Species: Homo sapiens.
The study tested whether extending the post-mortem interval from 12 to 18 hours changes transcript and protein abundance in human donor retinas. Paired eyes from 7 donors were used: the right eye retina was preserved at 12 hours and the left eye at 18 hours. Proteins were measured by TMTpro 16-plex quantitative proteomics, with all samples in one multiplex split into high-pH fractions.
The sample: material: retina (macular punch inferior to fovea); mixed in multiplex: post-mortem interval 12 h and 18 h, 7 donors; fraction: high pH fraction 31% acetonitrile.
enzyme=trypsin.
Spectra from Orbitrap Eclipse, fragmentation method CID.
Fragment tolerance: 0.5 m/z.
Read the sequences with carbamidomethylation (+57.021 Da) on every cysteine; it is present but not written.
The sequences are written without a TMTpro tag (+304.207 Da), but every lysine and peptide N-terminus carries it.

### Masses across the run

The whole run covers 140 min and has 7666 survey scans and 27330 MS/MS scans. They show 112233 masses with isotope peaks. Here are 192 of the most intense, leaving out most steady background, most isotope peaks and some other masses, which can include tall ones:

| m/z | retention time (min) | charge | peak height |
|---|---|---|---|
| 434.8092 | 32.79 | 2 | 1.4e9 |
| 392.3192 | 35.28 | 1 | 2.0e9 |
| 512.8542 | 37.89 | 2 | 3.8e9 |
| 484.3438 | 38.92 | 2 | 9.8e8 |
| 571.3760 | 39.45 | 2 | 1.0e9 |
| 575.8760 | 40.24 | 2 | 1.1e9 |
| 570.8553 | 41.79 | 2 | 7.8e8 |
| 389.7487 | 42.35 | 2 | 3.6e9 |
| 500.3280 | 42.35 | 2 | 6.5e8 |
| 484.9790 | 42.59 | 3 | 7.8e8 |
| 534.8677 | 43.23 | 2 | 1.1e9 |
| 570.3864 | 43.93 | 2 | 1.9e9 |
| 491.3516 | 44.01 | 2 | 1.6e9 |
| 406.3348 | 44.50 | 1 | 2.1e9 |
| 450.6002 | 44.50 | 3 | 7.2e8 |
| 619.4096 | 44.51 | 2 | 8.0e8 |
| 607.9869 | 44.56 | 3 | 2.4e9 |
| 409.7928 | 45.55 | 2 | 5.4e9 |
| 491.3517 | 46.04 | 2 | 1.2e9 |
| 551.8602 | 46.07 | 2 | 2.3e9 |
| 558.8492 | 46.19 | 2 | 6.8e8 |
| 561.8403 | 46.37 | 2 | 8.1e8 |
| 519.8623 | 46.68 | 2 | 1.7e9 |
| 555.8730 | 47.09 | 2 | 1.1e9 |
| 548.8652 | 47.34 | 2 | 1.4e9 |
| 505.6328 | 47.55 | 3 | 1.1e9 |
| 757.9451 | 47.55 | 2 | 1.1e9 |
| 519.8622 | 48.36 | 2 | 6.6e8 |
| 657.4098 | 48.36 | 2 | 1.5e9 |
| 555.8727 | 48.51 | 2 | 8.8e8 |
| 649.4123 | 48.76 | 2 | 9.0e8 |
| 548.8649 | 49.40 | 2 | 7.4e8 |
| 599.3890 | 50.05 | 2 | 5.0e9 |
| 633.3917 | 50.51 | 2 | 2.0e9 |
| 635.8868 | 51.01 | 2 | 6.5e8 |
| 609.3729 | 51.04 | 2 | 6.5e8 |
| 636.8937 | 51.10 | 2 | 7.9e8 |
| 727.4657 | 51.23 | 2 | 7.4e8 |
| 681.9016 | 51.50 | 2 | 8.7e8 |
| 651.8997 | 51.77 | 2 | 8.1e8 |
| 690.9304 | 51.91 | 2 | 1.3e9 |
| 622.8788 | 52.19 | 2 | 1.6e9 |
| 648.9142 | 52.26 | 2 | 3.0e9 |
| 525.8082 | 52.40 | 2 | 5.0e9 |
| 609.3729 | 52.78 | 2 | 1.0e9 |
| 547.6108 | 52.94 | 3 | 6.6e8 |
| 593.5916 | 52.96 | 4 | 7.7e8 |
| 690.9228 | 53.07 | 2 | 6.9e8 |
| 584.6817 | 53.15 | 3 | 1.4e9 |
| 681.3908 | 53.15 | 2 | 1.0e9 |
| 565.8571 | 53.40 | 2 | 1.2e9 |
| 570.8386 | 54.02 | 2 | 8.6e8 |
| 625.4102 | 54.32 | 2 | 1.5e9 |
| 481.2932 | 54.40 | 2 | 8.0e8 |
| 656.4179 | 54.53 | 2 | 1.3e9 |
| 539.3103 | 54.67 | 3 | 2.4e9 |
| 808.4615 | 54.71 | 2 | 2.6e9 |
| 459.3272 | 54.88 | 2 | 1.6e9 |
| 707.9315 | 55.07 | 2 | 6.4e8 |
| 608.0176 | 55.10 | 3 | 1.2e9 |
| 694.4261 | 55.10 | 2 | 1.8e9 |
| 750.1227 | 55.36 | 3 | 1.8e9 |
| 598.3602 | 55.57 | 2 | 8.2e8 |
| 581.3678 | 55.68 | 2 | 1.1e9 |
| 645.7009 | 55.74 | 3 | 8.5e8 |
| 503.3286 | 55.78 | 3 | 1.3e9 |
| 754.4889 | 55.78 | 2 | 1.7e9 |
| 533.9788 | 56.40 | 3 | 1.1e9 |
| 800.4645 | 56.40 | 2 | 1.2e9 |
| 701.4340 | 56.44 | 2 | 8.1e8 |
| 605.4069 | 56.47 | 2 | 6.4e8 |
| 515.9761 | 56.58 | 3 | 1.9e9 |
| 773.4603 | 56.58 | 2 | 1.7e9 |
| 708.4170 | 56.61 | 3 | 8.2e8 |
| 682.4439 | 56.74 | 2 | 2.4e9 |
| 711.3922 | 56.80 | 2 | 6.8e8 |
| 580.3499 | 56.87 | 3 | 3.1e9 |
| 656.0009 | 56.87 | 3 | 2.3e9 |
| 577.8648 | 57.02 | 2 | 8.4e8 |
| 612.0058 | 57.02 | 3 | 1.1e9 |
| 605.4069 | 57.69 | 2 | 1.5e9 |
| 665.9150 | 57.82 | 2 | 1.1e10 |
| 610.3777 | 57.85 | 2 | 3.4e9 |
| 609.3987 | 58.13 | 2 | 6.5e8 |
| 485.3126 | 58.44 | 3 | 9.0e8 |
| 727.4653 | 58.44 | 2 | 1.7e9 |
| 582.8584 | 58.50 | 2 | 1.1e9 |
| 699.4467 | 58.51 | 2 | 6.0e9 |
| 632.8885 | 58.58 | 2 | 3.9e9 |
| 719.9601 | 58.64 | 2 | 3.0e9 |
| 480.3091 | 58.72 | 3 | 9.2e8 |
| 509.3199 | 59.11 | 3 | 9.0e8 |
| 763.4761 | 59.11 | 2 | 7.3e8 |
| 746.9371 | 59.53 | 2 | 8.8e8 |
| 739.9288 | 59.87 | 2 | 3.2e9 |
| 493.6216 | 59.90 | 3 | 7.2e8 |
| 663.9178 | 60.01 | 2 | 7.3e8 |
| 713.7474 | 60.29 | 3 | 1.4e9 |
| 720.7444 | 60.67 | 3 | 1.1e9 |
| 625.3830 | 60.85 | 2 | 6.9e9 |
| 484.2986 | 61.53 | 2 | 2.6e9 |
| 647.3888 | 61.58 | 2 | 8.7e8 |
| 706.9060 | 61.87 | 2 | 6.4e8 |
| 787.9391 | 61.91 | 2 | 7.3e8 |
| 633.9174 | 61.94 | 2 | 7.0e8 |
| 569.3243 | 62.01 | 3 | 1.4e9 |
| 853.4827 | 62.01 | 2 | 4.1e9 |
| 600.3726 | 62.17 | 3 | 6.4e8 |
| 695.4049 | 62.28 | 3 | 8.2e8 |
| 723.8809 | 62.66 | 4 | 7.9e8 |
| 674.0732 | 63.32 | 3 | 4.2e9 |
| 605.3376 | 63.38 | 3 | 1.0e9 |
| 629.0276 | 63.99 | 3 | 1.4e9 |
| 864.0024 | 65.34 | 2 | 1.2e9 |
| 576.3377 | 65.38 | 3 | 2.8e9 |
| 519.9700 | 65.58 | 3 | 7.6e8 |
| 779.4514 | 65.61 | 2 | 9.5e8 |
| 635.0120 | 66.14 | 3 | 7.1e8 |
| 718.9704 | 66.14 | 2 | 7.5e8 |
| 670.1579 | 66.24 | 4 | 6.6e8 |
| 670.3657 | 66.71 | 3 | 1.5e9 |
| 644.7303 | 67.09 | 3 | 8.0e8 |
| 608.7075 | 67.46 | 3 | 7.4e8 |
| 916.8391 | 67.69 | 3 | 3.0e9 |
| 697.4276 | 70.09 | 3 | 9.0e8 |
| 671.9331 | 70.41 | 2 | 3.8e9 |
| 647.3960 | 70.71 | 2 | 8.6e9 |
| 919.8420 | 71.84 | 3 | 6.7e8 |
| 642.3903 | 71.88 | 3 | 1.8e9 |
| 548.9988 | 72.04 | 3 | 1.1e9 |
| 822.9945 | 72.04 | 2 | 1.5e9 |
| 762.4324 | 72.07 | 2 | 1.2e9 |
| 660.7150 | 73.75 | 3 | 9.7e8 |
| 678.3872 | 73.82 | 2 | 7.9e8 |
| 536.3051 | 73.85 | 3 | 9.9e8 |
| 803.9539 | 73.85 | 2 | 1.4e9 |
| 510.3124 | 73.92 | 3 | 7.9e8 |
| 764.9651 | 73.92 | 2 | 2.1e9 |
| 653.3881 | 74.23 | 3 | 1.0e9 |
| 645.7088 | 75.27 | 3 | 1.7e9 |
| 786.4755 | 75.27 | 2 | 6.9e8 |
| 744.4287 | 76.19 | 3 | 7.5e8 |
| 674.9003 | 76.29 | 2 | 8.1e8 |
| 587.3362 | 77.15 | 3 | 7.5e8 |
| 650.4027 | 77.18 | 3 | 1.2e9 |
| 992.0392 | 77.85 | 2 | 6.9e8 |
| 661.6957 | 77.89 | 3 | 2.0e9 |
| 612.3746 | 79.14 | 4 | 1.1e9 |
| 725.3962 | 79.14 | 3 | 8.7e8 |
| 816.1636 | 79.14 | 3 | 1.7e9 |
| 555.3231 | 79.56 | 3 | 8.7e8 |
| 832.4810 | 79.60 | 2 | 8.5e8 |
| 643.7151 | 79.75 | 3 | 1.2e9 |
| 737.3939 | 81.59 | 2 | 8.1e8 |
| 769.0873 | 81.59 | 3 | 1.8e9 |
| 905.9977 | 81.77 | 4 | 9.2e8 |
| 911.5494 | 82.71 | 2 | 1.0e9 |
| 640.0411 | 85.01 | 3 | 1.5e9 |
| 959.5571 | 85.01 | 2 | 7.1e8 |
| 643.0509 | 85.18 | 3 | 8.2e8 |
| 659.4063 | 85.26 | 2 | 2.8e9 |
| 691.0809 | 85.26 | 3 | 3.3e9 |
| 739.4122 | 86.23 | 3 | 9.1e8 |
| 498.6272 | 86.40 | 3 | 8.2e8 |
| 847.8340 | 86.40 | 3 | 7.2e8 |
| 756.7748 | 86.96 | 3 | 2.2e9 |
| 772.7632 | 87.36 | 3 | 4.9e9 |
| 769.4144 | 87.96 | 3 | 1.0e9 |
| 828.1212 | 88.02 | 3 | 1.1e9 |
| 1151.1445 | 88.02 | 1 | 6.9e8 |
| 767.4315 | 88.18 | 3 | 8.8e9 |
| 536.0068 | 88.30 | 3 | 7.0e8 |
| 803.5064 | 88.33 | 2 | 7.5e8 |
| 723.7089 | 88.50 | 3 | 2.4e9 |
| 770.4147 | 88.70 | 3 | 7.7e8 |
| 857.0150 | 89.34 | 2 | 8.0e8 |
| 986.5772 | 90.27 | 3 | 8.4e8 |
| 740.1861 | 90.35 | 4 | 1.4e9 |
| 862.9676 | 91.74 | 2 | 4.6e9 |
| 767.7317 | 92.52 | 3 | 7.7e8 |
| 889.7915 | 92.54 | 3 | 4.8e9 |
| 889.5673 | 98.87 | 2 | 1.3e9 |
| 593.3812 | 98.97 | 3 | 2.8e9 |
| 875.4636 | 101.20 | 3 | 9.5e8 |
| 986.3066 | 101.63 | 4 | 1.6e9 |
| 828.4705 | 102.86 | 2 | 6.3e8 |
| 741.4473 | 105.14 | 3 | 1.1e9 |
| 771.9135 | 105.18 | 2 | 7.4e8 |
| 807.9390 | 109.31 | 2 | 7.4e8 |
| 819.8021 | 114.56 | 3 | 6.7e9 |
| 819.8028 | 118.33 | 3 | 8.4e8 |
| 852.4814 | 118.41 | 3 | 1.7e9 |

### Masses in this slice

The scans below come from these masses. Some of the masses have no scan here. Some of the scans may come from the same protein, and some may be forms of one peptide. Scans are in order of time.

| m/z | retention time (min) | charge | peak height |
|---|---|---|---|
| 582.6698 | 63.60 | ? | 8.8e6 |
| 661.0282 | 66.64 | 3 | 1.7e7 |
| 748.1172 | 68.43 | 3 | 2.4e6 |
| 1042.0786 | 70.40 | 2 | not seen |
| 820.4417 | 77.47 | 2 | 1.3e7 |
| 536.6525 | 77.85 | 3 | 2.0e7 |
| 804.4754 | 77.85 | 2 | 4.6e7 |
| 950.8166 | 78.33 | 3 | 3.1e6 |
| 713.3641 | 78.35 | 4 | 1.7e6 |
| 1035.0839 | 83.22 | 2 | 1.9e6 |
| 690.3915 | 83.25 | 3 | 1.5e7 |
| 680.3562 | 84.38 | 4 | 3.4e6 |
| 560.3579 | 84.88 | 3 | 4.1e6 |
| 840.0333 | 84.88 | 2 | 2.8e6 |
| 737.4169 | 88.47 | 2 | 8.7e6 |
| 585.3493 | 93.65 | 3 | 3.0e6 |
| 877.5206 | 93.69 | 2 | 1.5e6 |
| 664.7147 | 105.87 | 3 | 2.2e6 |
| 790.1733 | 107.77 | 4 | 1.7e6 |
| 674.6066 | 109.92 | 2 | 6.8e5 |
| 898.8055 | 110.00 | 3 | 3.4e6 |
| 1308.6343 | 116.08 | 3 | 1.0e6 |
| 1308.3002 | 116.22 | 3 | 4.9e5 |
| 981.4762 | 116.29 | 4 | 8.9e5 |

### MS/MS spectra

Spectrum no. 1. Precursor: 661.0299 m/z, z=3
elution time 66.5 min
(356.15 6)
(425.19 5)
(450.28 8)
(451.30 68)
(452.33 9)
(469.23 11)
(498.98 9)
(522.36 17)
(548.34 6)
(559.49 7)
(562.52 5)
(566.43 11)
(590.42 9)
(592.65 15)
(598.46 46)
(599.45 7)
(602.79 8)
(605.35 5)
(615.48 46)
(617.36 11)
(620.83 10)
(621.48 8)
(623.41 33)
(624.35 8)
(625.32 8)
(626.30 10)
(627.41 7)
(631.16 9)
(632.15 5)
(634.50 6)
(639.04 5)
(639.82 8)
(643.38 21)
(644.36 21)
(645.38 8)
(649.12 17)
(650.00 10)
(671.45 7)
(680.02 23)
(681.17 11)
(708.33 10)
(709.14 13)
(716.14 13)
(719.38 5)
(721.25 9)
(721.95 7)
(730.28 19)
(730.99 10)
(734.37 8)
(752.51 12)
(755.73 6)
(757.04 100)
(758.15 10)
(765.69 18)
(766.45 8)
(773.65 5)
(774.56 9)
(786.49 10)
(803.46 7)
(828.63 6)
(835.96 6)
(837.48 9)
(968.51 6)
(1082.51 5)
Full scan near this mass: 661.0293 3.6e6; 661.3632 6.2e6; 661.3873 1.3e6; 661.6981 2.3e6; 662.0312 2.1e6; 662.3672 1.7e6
Best match: TAQIMFQAYGDK 0.90
Protein: Acetyl-CoA carboxylase 1 (ACACA, Q13085)
Ions assigned: 451.30 = y1 +K, 566.43 = y2 +D, 623.41 = y3 +G, 786.49 = y4 +Y, 498.98 = b6^2+, 598.46 = b8^2+ +QA, 708.33 = b10^2+ +YG, 548.34 = y2-H2O, 757.04 = b11-H2O^2+, 680.02 = b9^2+ or y9-H2O^2+, 452.33 = y1 13C, 624.35 = y3 13C

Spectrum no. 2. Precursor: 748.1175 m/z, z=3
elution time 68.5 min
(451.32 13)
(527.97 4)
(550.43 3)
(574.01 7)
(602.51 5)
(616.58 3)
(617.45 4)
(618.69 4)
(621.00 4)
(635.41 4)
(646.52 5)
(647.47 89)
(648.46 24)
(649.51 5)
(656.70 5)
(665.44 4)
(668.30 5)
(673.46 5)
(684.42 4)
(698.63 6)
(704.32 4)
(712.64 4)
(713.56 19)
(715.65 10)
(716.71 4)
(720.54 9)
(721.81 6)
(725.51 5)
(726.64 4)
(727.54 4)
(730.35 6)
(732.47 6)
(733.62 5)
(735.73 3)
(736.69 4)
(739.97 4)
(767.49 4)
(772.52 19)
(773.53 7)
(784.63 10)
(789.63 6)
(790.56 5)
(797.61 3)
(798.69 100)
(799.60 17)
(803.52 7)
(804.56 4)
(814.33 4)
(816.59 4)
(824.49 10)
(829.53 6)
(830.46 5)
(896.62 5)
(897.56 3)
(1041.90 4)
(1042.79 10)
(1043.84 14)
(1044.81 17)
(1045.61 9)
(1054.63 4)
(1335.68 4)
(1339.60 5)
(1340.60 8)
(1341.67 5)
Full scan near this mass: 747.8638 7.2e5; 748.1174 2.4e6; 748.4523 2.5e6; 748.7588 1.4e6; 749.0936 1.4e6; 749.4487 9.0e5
Best match: ALLAVGPGAGEAQGVPVK 0.99
Protein: Plexin-B1 (PLXNB1, O43157)
Ions assigned: 451.32 = y1 +K, 550.43 = y2 +V, 647.47 = y3 +P, 803.52 = y5 +GV, 602.51 = b3 +ALL, 673.46 = b4 +A, 772.52 = b5 +V, 829.53 = b6 +G, 1054.63 = b9 +PGA, 527.97 = b9^2+, 621.00 = b11^2+ +GE, 720.54 = b13^2+ +AQ, 798.69 = b15^2+ +GV, 896.62 = b17^2+ +PV, 648.46 = y3 13C, 773.53 = b5 13C, 804.56 = y5 13C

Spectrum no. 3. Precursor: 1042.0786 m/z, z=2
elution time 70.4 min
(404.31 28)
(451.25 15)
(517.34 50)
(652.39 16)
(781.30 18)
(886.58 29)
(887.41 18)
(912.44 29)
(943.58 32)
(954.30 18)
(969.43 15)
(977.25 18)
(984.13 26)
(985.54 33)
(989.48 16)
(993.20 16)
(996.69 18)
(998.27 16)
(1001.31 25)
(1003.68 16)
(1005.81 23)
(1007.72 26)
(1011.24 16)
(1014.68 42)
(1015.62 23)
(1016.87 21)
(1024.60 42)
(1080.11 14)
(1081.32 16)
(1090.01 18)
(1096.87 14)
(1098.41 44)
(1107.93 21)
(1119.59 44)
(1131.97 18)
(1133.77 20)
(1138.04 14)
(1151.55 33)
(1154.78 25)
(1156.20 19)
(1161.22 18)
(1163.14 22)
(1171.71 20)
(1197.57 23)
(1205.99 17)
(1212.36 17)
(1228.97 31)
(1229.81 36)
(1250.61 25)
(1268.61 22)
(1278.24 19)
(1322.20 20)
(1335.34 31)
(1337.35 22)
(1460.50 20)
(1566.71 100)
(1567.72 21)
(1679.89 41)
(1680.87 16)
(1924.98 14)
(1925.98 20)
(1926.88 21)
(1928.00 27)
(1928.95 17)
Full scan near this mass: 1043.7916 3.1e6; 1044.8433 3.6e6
Best match: VLPSNAVWMENSK 0.99
Protein: Acyl-coenzyme A thioesterase 9, mitochondrial (ACOT9, Q9Y305)
Ions assigned: 451.25 = y1 +K, 652.39 = y3 +NS, 781.30 = y4 +E, 912.44 = y5 +M, 1098.41 = y6 +W, 1197.57 = y7 +V, 1268.61 = y8 +A, 1566.71 = y11 +PSN, 1679.89 = y12 +L, 404.31 = b1 +V, 517.34 = b2 +L, 886.58 = b6, 985.54 = b7 +V, 1171.71 = b8 +W, 1250.61 = y8-H2O, 887.41 = b6 13C, 1567.72 = y11 13C, 1680.87 = y12 13C

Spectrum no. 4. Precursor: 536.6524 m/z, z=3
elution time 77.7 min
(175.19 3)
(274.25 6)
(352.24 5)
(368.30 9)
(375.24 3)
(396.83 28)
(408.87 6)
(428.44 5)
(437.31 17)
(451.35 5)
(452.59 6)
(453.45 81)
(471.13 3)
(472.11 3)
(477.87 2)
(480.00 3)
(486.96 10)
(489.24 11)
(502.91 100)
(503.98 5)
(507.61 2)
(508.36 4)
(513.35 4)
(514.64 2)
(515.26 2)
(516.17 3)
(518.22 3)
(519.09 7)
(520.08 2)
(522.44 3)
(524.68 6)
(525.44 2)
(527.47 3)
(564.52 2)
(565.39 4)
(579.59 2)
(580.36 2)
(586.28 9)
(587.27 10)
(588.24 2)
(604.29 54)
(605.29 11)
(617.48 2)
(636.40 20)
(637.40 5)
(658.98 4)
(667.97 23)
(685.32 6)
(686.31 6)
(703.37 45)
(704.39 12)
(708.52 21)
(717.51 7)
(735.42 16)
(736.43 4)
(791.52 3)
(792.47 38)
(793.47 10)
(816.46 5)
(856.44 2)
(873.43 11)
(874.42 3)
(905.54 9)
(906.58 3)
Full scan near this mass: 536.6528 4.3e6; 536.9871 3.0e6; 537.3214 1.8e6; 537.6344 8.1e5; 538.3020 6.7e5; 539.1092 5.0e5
Best match: FLAVGLVDNTVR 0.99
Protein: Splicing factor 3B subunit 3 (SF3B3, Q15393)
Ions assigned: 175.19 = y1 +R, 274.25 = y2 +V, 375.24 = y3 +T, 489.24 = y4 +N, 604.29 = y5 +D, 703.37 = y6 +V, 352.24 = y6^2+, 816.46 = y7 +L, 408.87 = y7^2+, 873.43 = y8 +G, 437.31 = y8^2+, 486.96 = y9^2+ +V, 522.44 = y10^2+ +A, 565.39 = b2 +FL, 636.40 = b3 +A, 735.42 = b4 +V, 368.30 = b4^2+, 792.47 = b5 +G, 396.83 = b5^2+, 905.54 = b6 +L, 453.45 = b6^2+, 502.91 = b7^2+ +V, 667.97 = b10^2+ +DNT, 586.28 = y5-H2O, 587.27 = y5-NH3, 685.32 = y6-H2O, 686.31 = y6-NH3, 708.52 = b11-H2O^2+, 588.24 = y5-NH3 13C, 605.29 = y5 13C, 637.40 = b3 13C, 704.39 = y6 13C, 736.43 = b4 13C, 793.47 = b5 13C, 874.42 = y8 13C, 906.58 = b6 13C

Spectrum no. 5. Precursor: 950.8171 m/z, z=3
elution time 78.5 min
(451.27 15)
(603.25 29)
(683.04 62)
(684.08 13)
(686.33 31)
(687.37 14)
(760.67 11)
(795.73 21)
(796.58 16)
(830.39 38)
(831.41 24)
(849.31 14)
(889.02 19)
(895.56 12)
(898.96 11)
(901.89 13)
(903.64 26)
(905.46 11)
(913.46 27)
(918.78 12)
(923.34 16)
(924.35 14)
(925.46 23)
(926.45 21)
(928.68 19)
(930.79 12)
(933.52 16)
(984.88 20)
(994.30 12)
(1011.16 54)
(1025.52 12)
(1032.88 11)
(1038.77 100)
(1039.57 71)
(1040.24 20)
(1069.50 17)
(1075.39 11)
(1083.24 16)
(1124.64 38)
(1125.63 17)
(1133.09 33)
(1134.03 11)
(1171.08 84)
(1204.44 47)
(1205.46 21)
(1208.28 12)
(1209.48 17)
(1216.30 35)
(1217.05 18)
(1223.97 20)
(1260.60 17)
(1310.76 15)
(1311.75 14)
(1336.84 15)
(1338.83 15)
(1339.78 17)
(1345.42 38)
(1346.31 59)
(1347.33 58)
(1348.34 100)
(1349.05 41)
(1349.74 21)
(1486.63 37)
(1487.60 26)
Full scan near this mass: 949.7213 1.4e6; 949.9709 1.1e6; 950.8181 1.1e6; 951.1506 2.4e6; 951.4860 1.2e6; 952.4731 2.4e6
Best match: DFFSMKPEWEN[+0.9840]LNQSNVR 0.85 / DFFSMKPEWENLN[+0.9840]QSNVR 0.10
The peaks do not settle the modification site.
Protein: Solute carrier family 12 member 5 (SLC12A5, Q9H2X9)
Ions assigned, assuming the first: 603.25 = y5, 830.39 = y7 +LN, 1260.60 = y10 +WEN[+0.9840], 1486.63 = y12 +PE, 1025.52 = y14^2+ +MK, 1069.50 = y15^2+ +S, 1216.30 = y17^2+ +FF, 683.04 = b6^2+, 889.02 = b9^2+ +PEW, 1011.16 = b11^2+ +EN[+0.9840], 1124.64 = b13^2+ +LN, 1338.83 = b17^2+, 686.33 = a3, 831.41 = y7 13C, 1487.60 = y12 13C

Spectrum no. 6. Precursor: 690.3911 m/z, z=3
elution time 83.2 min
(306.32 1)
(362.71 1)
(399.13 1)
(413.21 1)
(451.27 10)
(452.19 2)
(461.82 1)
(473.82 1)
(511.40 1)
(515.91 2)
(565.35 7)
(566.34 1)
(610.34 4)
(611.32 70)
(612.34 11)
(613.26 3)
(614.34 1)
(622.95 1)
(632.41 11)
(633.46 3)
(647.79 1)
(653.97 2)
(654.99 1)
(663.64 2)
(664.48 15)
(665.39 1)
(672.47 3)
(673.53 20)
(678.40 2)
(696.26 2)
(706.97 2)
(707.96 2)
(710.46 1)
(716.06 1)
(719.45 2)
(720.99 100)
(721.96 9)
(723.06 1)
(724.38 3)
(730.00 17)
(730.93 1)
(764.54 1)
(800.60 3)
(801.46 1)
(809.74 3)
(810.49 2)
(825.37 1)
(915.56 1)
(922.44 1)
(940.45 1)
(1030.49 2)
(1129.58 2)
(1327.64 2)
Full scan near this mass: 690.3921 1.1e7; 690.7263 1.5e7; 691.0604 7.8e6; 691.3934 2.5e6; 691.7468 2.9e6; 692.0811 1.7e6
Best match: TIIPWDVDTICK 0.99
Protein: 2-oxoisovalerate dehydrogenase subunit beta, mitochondrial (BCKDHB, P21953)
Ions assigned: 451.27 = y1 +K, 611.32 = y2 +C, 724.38 = y3 +I, 632.41 = b3 +TII, 1030.49 = b6 +PWD, 1129.58 = b7 +V, 565.35 = b7^2+, 673.53 = b9^2+ +DT, 730.00 = b10^2+ +I, 809.74 = b11^2+ +C, 664.48 = b9-H2O^2+, 720.99 = b10-H2O^2+, 452.19 = y1 13C, 612.34 = y2 13C, 633.46 = b3 13C

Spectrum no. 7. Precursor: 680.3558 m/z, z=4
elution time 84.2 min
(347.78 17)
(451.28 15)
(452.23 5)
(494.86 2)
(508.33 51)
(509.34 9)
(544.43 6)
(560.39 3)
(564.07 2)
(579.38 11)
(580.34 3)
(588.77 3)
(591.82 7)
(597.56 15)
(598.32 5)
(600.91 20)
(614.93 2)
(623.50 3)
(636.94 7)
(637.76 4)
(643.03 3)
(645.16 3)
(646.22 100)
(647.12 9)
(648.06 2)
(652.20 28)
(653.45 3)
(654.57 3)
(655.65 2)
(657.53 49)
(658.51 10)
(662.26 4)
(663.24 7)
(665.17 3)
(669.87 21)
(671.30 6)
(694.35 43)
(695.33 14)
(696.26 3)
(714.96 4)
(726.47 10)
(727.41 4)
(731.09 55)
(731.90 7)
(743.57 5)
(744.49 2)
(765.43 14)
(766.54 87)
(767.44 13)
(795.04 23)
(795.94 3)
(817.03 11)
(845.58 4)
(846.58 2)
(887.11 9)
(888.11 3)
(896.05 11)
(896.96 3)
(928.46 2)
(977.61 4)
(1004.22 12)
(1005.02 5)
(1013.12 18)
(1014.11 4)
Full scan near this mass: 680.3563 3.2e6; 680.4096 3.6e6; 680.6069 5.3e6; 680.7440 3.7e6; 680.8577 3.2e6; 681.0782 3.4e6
Best match: LNDGHFMPVLGFGTYAPPEVPR 0.99
Protein: Aldo-keto reductase family 1 member C3 (AKR1C3, P42330) (or a close relative)
Ions assigned: 597.56 = y5, 694.35 = y6 +P, 347.78 = y6^2+, 765.43 = y7 +A, 928.46 = y8 +Y, 646.22 = y12^2+, 817.03 = b12^2+, 845.58 = b13^2+ +G, 896.05 = b14^2+ +T, 977.61 = b15^2+ +Y, 1013.12 = b16^2+ +A, 579.38 = y5-H2O, 887.11 = b14-H2O^2+, 1004.22 = b16-H2O^2+, 695.33 = y6 13C

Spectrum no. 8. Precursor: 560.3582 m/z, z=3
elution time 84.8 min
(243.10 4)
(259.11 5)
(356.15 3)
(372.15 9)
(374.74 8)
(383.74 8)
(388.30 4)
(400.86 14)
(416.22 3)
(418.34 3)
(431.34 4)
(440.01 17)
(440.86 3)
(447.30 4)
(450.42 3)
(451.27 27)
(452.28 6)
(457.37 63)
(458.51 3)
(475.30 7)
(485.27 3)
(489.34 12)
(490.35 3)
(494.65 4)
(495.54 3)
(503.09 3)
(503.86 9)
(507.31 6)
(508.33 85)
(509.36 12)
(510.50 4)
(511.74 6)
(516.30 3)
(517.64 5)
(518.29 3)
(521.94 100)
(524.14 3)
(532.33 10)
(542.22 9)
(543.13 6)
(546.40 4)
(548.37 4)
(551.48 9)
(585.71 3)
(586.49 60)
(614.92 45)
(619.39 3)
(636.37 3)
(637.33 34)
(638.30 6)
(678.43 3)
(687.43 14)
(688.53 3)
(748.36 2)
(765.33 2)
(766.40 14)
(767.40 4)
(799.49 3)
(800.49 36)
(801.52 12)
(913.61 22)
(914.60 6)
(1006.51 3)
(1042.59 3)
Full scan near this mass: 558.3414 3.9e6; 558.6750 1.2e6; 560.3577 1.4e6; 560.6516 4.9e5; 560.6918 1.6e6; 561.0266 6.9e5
Best match: LLGVIIEEGK 0.99
Protein: Receptor-interacting serine/threonine-protein kinase 1 (RIPK1, Q13546)
Ions assigned: 451.27 = y1 +K, 508.33 = y2 +G, 637.33 = y3 +E, 766.40 = y4 +E, 383.74 = y4^2+, 440.01 = y5^2+ +I, 546.40 = y7^2+ +VI, 418.34 = b1 +L, 687.43 = b4 +LGV, 800.49 = b5 +I, 400.86 = b5^2+, 913.61 = b6 +I, 457.37 = b6^2+, 1042.59 = b7 +E, 521.94 = b7^2+, 586.49 = b8^2+ +E, 614.92 = b9^2+ +G, 619.39 = y3-H2O, 748.36 = y4-H2O, 452.28 = y1 13C, 509.36 = y2 13C, 638.30 = y3 13C, 688.53 = b4 13C, 767.40 = y4 13C, 801.52 = b5 13C, 914.60 = b6 13C

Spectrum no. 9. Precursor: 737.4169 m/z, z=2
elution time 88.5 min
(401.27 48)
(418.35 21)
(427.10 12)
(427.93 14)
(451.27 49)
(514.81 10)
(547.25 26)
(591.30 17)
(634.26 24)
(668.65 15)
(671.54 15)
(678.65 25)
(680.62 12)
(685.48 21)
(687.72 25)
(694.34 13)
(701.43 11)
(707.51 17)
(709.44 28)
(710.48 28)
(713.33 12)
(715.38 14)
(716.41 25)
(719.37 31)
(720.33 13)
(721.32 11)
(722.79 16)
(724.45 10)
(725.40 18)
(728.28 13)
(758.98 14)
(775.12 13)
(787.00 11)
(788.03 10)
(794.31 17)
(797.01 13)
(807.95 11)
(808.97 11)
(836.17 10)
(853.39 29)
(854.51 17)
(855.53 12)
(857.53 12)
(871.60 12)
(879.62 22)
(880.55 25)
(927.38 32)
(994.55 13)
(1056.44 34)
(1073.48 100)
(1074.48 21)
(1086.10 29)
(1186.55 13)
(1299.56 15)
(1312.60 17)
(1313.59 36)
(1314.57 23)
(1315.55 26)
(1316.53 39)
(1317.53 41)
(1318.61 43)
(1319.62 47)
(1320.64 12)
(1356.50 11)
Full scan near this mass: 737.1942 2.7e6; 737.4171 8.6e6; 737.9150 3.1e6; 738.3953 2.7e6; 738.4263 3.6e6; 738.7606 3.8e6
Best match: LEYFTDILR 0.99
Protein: Plexin-B1 (PLXNB1, O43157)
Ions assigned: 401.27 = y3 +ILR, 927.38 = y7, 1056.44 = y8 +E, 418.35 = b1 +L, 547.25 = b2 +E, 710.48 = b3 +Y, 857.53 = b4 +F, 1073.48 = b6 +TD, 1186.55 = b7 +I, 1299.56 = b8 +L, 728.28 = p-H2O^2+, 1074.48 = b6 13C

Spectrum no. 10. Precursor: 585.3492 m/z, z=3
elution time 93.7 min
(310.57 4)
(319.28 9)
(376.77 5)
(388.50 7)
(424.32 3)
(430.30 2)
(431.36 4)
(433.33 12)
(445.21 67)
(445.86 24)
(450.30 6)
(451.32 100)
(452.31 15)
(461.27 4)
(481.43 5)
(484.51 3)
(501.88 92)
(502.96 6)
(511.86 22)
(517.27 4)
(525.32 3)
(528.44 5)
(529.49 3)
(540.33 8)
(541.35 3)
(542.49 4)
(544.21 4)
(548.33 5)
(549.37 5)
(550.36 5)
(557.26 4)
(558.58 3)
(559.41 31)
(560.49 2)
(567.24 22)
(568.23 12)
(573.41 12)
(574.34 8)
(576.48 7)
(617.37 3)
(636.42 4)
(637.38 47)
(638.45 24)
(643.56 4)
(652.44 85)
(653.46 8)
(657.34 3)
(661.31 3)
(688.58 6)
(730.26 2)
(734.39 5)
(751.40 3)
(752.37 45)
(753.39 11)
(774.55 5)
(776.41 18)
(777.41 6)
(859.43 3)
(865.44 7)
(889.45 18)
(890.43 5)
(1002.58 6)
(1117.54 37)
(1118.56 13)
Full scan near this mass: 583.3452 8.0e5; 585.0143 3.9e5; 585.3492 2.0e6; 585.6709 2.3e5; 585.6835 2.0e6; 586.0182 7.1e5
Best match: GVISDILDWK 0.99
Protein: Acetyl-CoA carboxylase 1 (ACACA, Q13085)
Ions assigned: 451.32 = y1 +K, 637.38 = y2 +W, 319.28 = y2^2+, 752.37 = y3 +D, 865.44 = y4 +L, 461.27 = b2 +GV, 661.31 = b4 +IS, 776.41 = b5 +D, 889.45 = b6 +I, 445.21 = b6^2+, 1002.58 = b7 +L, 501.88 = b7^2+, 1117.54 = b8 +D, 559.41 = b8^2+, 652.44 = b9^2+ +W, 734.39 = y3-H2O, 452.31 = y1 13C, 638.45 = y2 13C, 753.39 = y3 13C, 777.41 = b5 13C, 890.43 = b6 13C, 1118.56 = b8 13C

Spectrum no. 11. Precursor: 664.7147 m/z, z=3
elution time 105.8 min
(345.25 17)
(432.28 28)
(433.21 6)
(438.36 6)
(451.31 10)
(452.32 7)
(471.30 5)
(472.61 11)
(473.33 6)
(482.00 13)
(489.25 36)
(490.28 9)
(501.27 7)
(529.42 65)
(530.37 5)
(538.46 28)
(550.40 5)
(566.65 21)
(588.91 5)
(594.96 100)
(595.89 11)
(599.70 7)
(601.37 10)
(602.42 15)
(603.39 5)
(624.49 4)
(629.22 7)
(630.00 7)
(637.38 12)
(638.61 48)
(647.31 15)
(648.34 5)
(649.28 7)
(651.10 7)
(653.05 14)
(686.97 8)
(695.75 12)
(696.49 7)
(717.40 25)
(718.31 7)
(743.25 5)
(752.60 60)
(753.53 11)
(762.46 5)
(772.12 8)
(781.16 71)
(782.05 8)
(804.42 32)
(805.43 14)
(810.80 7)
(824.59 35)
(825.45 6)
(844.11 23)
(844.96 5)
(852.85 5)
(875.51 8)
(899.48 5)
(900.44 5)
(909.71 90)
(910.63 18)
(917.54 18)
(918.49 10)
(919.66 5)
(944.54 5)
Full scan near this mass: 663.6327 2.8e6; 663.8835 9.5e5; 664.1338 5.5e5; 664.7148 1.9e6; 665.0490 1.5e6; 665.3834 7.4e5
Best match: ESQILSLLSDIGSGIR 0.99
Protein: Inhibitor of nuclear factor kappa-B kinase subunit alpha (CHUK, O15111)
Ions assigned: 345.25 = y3 +GIR, 432.28 = y4 +S, 489.25 = y5 +G, 602.42 = y6 +I, 717.40 = y7 +D, 804.42 = y8 +S, 917.54 = y9 +L, 649.28 = b3 +ESQ, 762.46 = b4 +I, 875.51 = b5 +L, 538.46 = b7^2+ +SL, 594.96 = b8^2+ +L, 638.61 = b9^2+ +S, 752.60 = b11^2+ +DI, 781.16 = b12^2+ +G, 824.59 = b13^2+ +S, 909.71 = b15^2+ +GI, 471.30 = y5-H2O, 899.48 = y9-H2O, 944.54 = b6-H2O, 844.11 = b14-H2O^2+, 433.21 = y4 13C, 490.28 = y5 13C, 603.39 = y6 13C, 718.31 = y7 13C, 805.43 = y8 13C, 918.49 = y9 13C

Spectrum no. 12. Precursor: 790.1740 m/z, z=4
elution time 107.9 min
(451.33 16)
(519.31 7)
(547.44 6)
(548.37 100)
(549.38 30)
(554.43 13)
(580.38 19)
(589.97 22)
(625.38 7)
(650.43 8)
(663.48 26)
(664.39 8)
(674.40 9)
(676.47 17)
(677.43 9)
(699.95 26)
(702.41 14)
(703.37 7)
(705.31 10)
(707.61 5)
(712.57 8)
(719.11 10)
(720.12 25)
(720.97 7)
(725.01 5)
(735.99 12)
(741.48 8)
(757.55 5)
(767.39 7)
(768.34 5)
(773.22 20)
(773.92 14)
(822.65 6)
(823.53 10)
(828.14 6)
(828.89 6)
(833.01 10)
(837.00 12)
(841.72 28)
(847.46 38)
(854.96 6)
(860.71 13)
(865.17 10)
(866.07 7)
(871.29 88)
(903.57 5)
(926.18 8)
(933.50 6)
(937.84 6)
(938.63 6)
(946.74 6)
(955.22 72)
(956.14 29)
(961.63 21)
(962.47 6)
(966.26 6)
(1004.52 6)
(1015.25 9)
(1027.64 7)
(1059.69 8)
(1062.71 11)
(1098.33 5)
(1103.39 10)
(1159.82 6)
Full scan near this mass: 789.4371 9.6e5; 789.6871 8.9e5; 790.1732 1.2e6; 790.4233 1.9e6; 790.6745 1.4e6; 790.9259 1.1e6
Best match: ELAAEM[+15.9949]AAAFLNENLPESIFGAPK 0.90
Protein: Splicing factor 3B subunit 3 (SF3B3, Q15393)
Ions assigned: 451.33 = y1 +K, 548.37 = y2 +P, 676.47 = y4 +GA, 823.53 = y5 +F, 625.38 = y9^2+, 860.71 = y13^2+, 547.44 = b2 +EL, 841.72 = b13^2+, 955.22 = b15^2+ +NL, 519.31 = a2, 549.38 = y2 13C, 677.43 = y4 13C

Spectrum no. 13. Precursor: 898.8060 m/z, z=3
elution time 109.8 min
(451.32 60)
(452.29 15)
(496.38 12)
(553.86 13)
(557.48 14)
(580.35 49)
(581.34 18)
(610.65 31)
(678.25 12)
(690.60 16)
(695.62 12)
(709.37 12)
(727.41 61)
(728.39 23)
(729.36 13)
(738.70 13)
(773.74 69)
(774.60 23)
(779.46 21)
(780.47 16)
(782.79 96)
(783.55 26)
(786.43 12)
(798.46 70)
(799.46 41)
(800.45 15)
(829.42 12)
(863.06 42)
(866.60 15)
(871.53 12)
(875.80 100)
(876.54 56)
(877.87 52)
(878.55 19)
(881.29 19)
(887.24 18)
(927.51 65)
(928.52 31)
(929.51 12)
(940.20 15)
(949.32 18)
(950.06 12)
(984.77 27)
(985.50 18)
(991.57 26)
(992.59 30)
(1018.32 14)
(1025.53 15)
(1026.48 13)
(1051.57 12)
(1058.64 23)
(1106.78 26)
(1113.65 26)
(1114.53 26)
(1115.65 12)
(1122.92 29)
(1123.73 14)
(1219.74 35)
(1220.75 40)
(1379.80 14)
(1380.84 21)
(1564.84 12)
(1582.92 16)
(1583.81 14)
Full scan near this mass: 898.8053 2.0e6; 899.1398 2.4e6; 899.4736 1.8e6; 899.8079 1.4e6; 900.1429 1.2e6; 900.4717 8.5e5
Best match: VIFDIVDLCTTWEAM[+15.9949]EK 0.99
Protein: Aldo-keto reductase family 1 member C3 (AKR1C3, P42330)
Ions assigned: 451.32 = y1 +K, 580.35 = y2 +E, 727.41 = y3 +M[+15.9949], 798.46 = y4 +A, 927.51 = y5 +E, 1113.65 = y6 +W, 557.48 = y6^2+, 738.70 = y9^2+ +CTT, 779.46 = b4, 991.57 = b6 +IV, 1106.78 = b7 +D, 1219.74 = b8 +L, 610.65 = b8^2+, 1379.80 = b9 +C, 690.60 = b9^2+, 984.77 = b14^2+, 709.37 = y3-H2O, 940.20 = b13-H2O^2+, 452.29 = y1 13C, 581.34 = y2 13C, 728.39 = y3 13C, 799.46 = y4 13C, 928.52 = y5 13C

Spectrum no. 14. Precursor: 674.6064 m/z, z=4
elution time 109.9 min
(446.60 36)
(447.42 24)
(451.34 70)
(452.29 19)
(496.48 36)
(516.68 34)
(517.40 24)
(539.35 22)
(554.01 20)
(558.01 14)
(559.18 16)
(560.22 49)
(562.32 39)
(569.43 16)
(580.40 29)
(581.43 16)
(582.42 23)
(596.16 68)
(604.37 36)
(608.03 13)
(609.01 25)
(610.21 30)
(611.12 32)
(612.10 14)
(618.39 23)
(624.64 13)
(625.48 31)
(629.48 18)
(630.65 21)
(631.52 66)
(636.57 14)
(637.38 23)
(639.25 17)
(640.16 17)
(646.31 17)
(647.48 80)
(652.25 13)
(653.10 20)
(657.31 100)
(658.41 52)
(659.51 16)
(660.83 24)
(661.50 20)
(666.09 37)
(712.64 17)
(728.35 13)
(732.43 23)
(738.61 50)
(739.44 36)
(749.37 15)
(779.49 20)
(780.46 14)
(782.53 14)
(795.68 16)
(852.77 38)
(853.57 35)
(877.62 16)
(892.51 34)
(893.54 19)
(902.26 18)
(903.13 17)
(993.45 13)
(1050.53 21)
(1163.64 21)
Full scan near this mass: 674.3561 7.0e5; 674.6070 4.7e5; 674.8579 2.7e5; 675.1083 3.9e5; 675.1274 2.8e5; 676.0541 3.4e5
Best match: VIFDIVDLCTTWEAM[+15.9949]EK picked at isotope +1 0.95
Protein: Aldo-keto reductase family 1 member C3 (AKR1C3, P42330)
Ions assigned: 451.34 = y1 +K, 580.40 = y2 +E, 608.03 = y7^2+, 738.61 = y9^2+ +CT, 852.77 = y11^2+ +DL, 902.26 = y12^2+ +V, 517.40 = b2 +VI, 779.49 = b4 +FD, 892.51 = b5 +I, 610.21 = b8^2+ +VDL, 452.29 = y1 13C, 893.54 = b5 13C

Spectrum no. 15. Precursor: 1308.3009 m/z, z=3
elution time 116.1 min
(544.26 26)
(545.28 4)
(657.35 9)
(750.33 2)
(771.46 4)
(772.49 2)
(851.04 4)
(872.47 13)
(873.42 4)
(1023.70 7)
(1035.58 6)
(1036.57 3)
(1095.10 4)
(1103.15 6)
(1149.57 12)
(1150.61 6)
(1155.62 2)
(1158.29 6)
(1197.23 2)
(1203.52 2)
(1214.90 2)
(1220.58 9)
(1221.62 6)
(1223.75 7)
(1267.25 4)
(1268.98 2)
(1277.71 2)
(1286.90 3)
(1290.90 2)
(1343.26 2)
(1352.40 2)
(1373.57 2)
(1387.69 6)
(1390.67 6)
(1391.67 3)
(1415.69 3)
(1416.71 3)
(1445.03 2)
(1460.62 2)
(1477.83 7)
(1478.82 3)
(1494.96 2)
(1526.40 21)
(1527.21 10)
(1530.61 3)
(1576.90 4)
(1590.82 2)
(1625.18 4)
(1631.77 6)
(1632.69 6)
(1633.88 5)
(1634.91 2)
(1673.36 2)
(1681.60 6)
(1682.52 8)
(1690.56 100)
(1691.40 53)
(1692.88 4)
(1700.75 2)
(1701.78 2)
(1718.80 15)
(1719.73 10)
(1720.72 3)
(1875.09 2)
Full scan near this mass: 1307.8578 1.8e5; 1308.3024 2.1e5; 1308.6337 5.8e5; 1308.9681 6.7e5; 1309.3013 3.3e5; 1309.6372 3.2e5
Best match: NM[+15.9949]ALFEEEMDTSPMVSSLLSGLANYTNLPQGSR 0.95
Protein: Solute carrier family 12 member 5 (SLC12A5, Q9H2X9)
Ions assigned: 544.26 = y5, 657.35 = y6 +L, 771.46 = y7 +N, 872.47 = y8 +T, 1035.58 = y9 +Y, 1149.57 = y10 +N, 1220.58 = y11 +A, 1390.67 = y13 +GL, 1477.83 = y14 +S, 1590.82 = y15 +L, 1103.15 = y21^2+, 750.33 = b4, 1155.62 = b7 +FEE, 1415.69 = b9 +EM, 1530.61 = b10 +D, 1631.77 = b11 +T, 1718.80 = b12 +S, 1223.75 = b19^2+, 1267.25 = b20^2+ +S, 1352.40 = b22^2+ +GL, 1526.40 = b25^2+ +ANY, 1576.90 = b26^2+ +T, 1690.56 = b28^2+ +NL, 1700.75 = b12-H2O, 1343.26 = b22-H2O^2+, 545.28 = y5 13C, 772.49 = y7 13C, 873.42 = y8 13C, 1036.57 = y9 13C, 1150.61 = y10 13C, 1221.62 = y11 13C, 1391.67 = y13 13C, 1416.71 = b9 13C, 1478.82 = y14 13C, 1632.69 = b11 13C, 1719.73 = b12 13C

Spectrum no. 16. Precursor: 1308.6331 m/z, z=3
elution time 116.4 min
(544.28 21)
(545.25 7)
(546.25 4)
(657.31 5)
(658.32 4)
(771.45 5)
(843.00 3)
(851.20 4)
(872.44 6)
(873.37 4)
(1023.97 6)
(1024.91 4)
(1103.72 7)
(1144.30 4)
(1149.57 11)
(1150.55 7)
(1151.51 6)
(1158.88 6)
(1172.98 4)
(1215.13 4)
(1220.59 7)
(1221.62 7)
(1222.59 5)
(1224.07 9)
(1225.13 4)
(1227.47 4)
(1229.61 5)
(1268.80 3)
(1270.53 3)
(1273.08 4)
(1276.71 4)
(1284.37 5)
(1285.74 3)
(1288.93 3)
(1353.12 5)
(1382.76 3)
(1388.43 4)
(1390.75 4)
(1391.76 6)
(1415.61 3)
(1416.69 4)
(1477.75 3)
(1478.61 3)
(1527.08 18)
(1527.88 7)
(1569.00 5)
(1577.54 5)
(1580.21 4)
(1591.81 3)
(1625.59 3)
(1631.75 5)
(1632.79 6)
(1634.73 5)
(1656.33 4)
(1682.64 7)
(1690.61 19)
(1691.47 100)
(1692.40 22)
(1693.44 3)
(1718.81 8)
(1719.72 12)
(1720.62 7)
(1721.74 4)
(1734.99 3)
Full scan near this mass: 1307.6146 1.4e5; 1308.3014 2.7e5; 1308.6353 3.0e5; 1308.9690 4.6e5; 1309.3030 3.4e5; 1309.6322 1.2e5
Best match: N[+0.9840]M[+15.9949]ALFEEEMDTSPMVSSLLSGLANYTNLPQGSR 0.35 / NM[+15.9949]ALFEEEMDTSPMVSSLLSGLANYTNLPQGSR picked at isotope +1 0.25 / N[+0.9840]MALFEEEM[+15.9949]DTSPMVSSLLSGLANYTNLPQGSR 0.05 / NM[+15.9949]ALFEEEMDTSPMVSSLLSGLAN[+0.9840]YTNLPQGSR 0.05
Protein: Solute carrier family 12 member 5 (SLC12A5, Q9H2X9), if the peptide is right
Ions assigned, assuming the first: 544.28 = y5, 657.31 = y6 +L, 771.45 = y7 +N, 872.44 = y8 +T, 1149.57 = y10 +NY, 1220.59 = y11 +A, 1390.75 = y13 +GL, 1477.75 = y14 +S, 1416.69 = b9, 1632.79 = b11 +DT, 1719.72 = b12 +S, 1224.07 = b19^2+, 1527.08 = b25^2+, 1690.61 = b28^2+ +TNL, 545.25 = y5 13C, 873.37 = y8 13C, 1150.55 = y10 13C, 1478.61 = y14 13C, 1720.62 = b12 13C

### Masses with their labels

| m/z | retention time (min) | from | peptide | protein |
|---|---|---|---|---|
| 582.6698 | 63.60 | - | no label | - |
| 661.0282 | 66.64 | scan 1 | TAQIMFQAYGDK | ACACA |
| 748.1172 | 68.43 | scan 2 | ALLAVGPGAGEAQGVPVK | PLXNB1 |
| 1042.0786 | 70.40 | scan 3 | VLPSNAVWMENSK | ACOT9 |
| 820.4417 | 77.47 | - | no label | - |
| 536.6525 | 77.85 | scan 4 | FLAVGLVDNTVR | SF3B3 |
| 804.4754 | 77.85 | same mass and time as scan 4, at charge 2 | FLAVGLVDNTVR | SF3B3 |
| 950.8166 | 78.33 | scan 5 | DFFSMKPEWEN[+0.9840]LNQSNVR (site uncertain) | SLC12A5 |
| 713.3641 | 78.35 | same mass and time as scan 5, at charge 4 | DFFSMKPEWEN[+0.9840]LNQSNVR (site uncertain) | SLC12A5 |
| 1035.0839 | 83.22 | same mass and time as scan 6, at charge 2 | TIIPWDVDTICK | BCKDHB |
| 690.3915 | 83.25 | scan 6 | TIIPWDVDTICK | BCKDHB |
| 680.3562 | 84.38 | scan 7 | LNDGHFMPVLGFGTYAPPEVPR | AKR1C3 (or a close relative) |
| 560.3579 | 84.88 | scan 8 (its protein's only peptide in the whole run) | LLGVIIEEGK | RIPK1 (rests on one peptide) |
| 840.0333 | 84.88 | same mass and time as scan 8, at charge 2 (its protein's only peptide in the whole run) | LLGVIIEEGK | RIPK1 (rests on one peptide) |
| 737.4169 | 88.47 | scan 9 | LEYFTDILR | PLXNB1 |
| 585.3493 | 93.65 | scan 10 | GVISDILDWK | ACACA |
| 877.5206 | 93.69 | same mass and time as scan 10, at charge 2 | GVISDILDWK | ACACA |
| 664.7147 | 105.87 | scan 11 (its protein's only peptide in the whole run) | ESQILSLLSDIGSGIR | CHUK (rests on one peptide) |
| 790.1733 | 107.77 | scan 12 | ELAAEM[+15.9949]AAAFLNENLPESIFGAPK | SF3B3 |
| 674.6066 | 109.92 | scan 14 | VIFDIVDLCTTWEAM[+15.9949]EK picked at isotope +1 | AKR1C3 |
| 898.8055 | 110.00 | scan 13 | VIFDIVDLCTTWEAM[+15.9949]EK | AKR1C3 |
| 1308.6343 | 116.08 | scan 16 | N[+0.9840]M[+15.9949]ALFEEEMDTSPMVSSLLSGLANYTNLPQGSR (only a guess) | SLC12A5, if the peptide is right |
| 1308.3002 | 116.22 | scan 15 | NM[+15.9949]ALFEEEMDTSPMVSSLLSGLANYTNLPQGSR | SLC12A5 |
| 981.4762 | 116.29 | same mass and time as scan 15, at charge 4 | NM[+15.9949]ALFEEEMDTSPMVSSLLSGLANYTNLPQGSR | SLC12A5 |

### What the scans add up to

- Scans 1 and 10: 2 peptides of Acetyl-CoA carboxylase 1 (ACACA, Q13085). These scans cover residues 1553-1564 and 2200-2209 of its 2346 residues.
- Scans 2 and 9: 2 peptides of Plexin-B1 (PLXNB1, O43157). These scans cover residues 1649-1657 and 1753-1770 of its 2135 residues.
- Scans 4 and 12: 2 peptides of Splicing factor 3B subunit 3 (SF3B3, Q15393). These scans cover residues 604-615 and 833-856 of its 1217 residues.
- Scans 5 and 15: 2 peptides of Solute carrier family 12 member 5 (SLC12A5, Q9H2X9). These scans cover residues 67-99 and 1054-1071 of its 1139 residues. Scan 16 may belong here too.
- Scans 7, 13 and 14: 2 peptides of Aldo-keto reductase family 1 member C3 (AKR1C3, P42330). These scans cover residues 10-31 and 137-153 of its 323 residues. 1 of the peptides could also come from a close relative.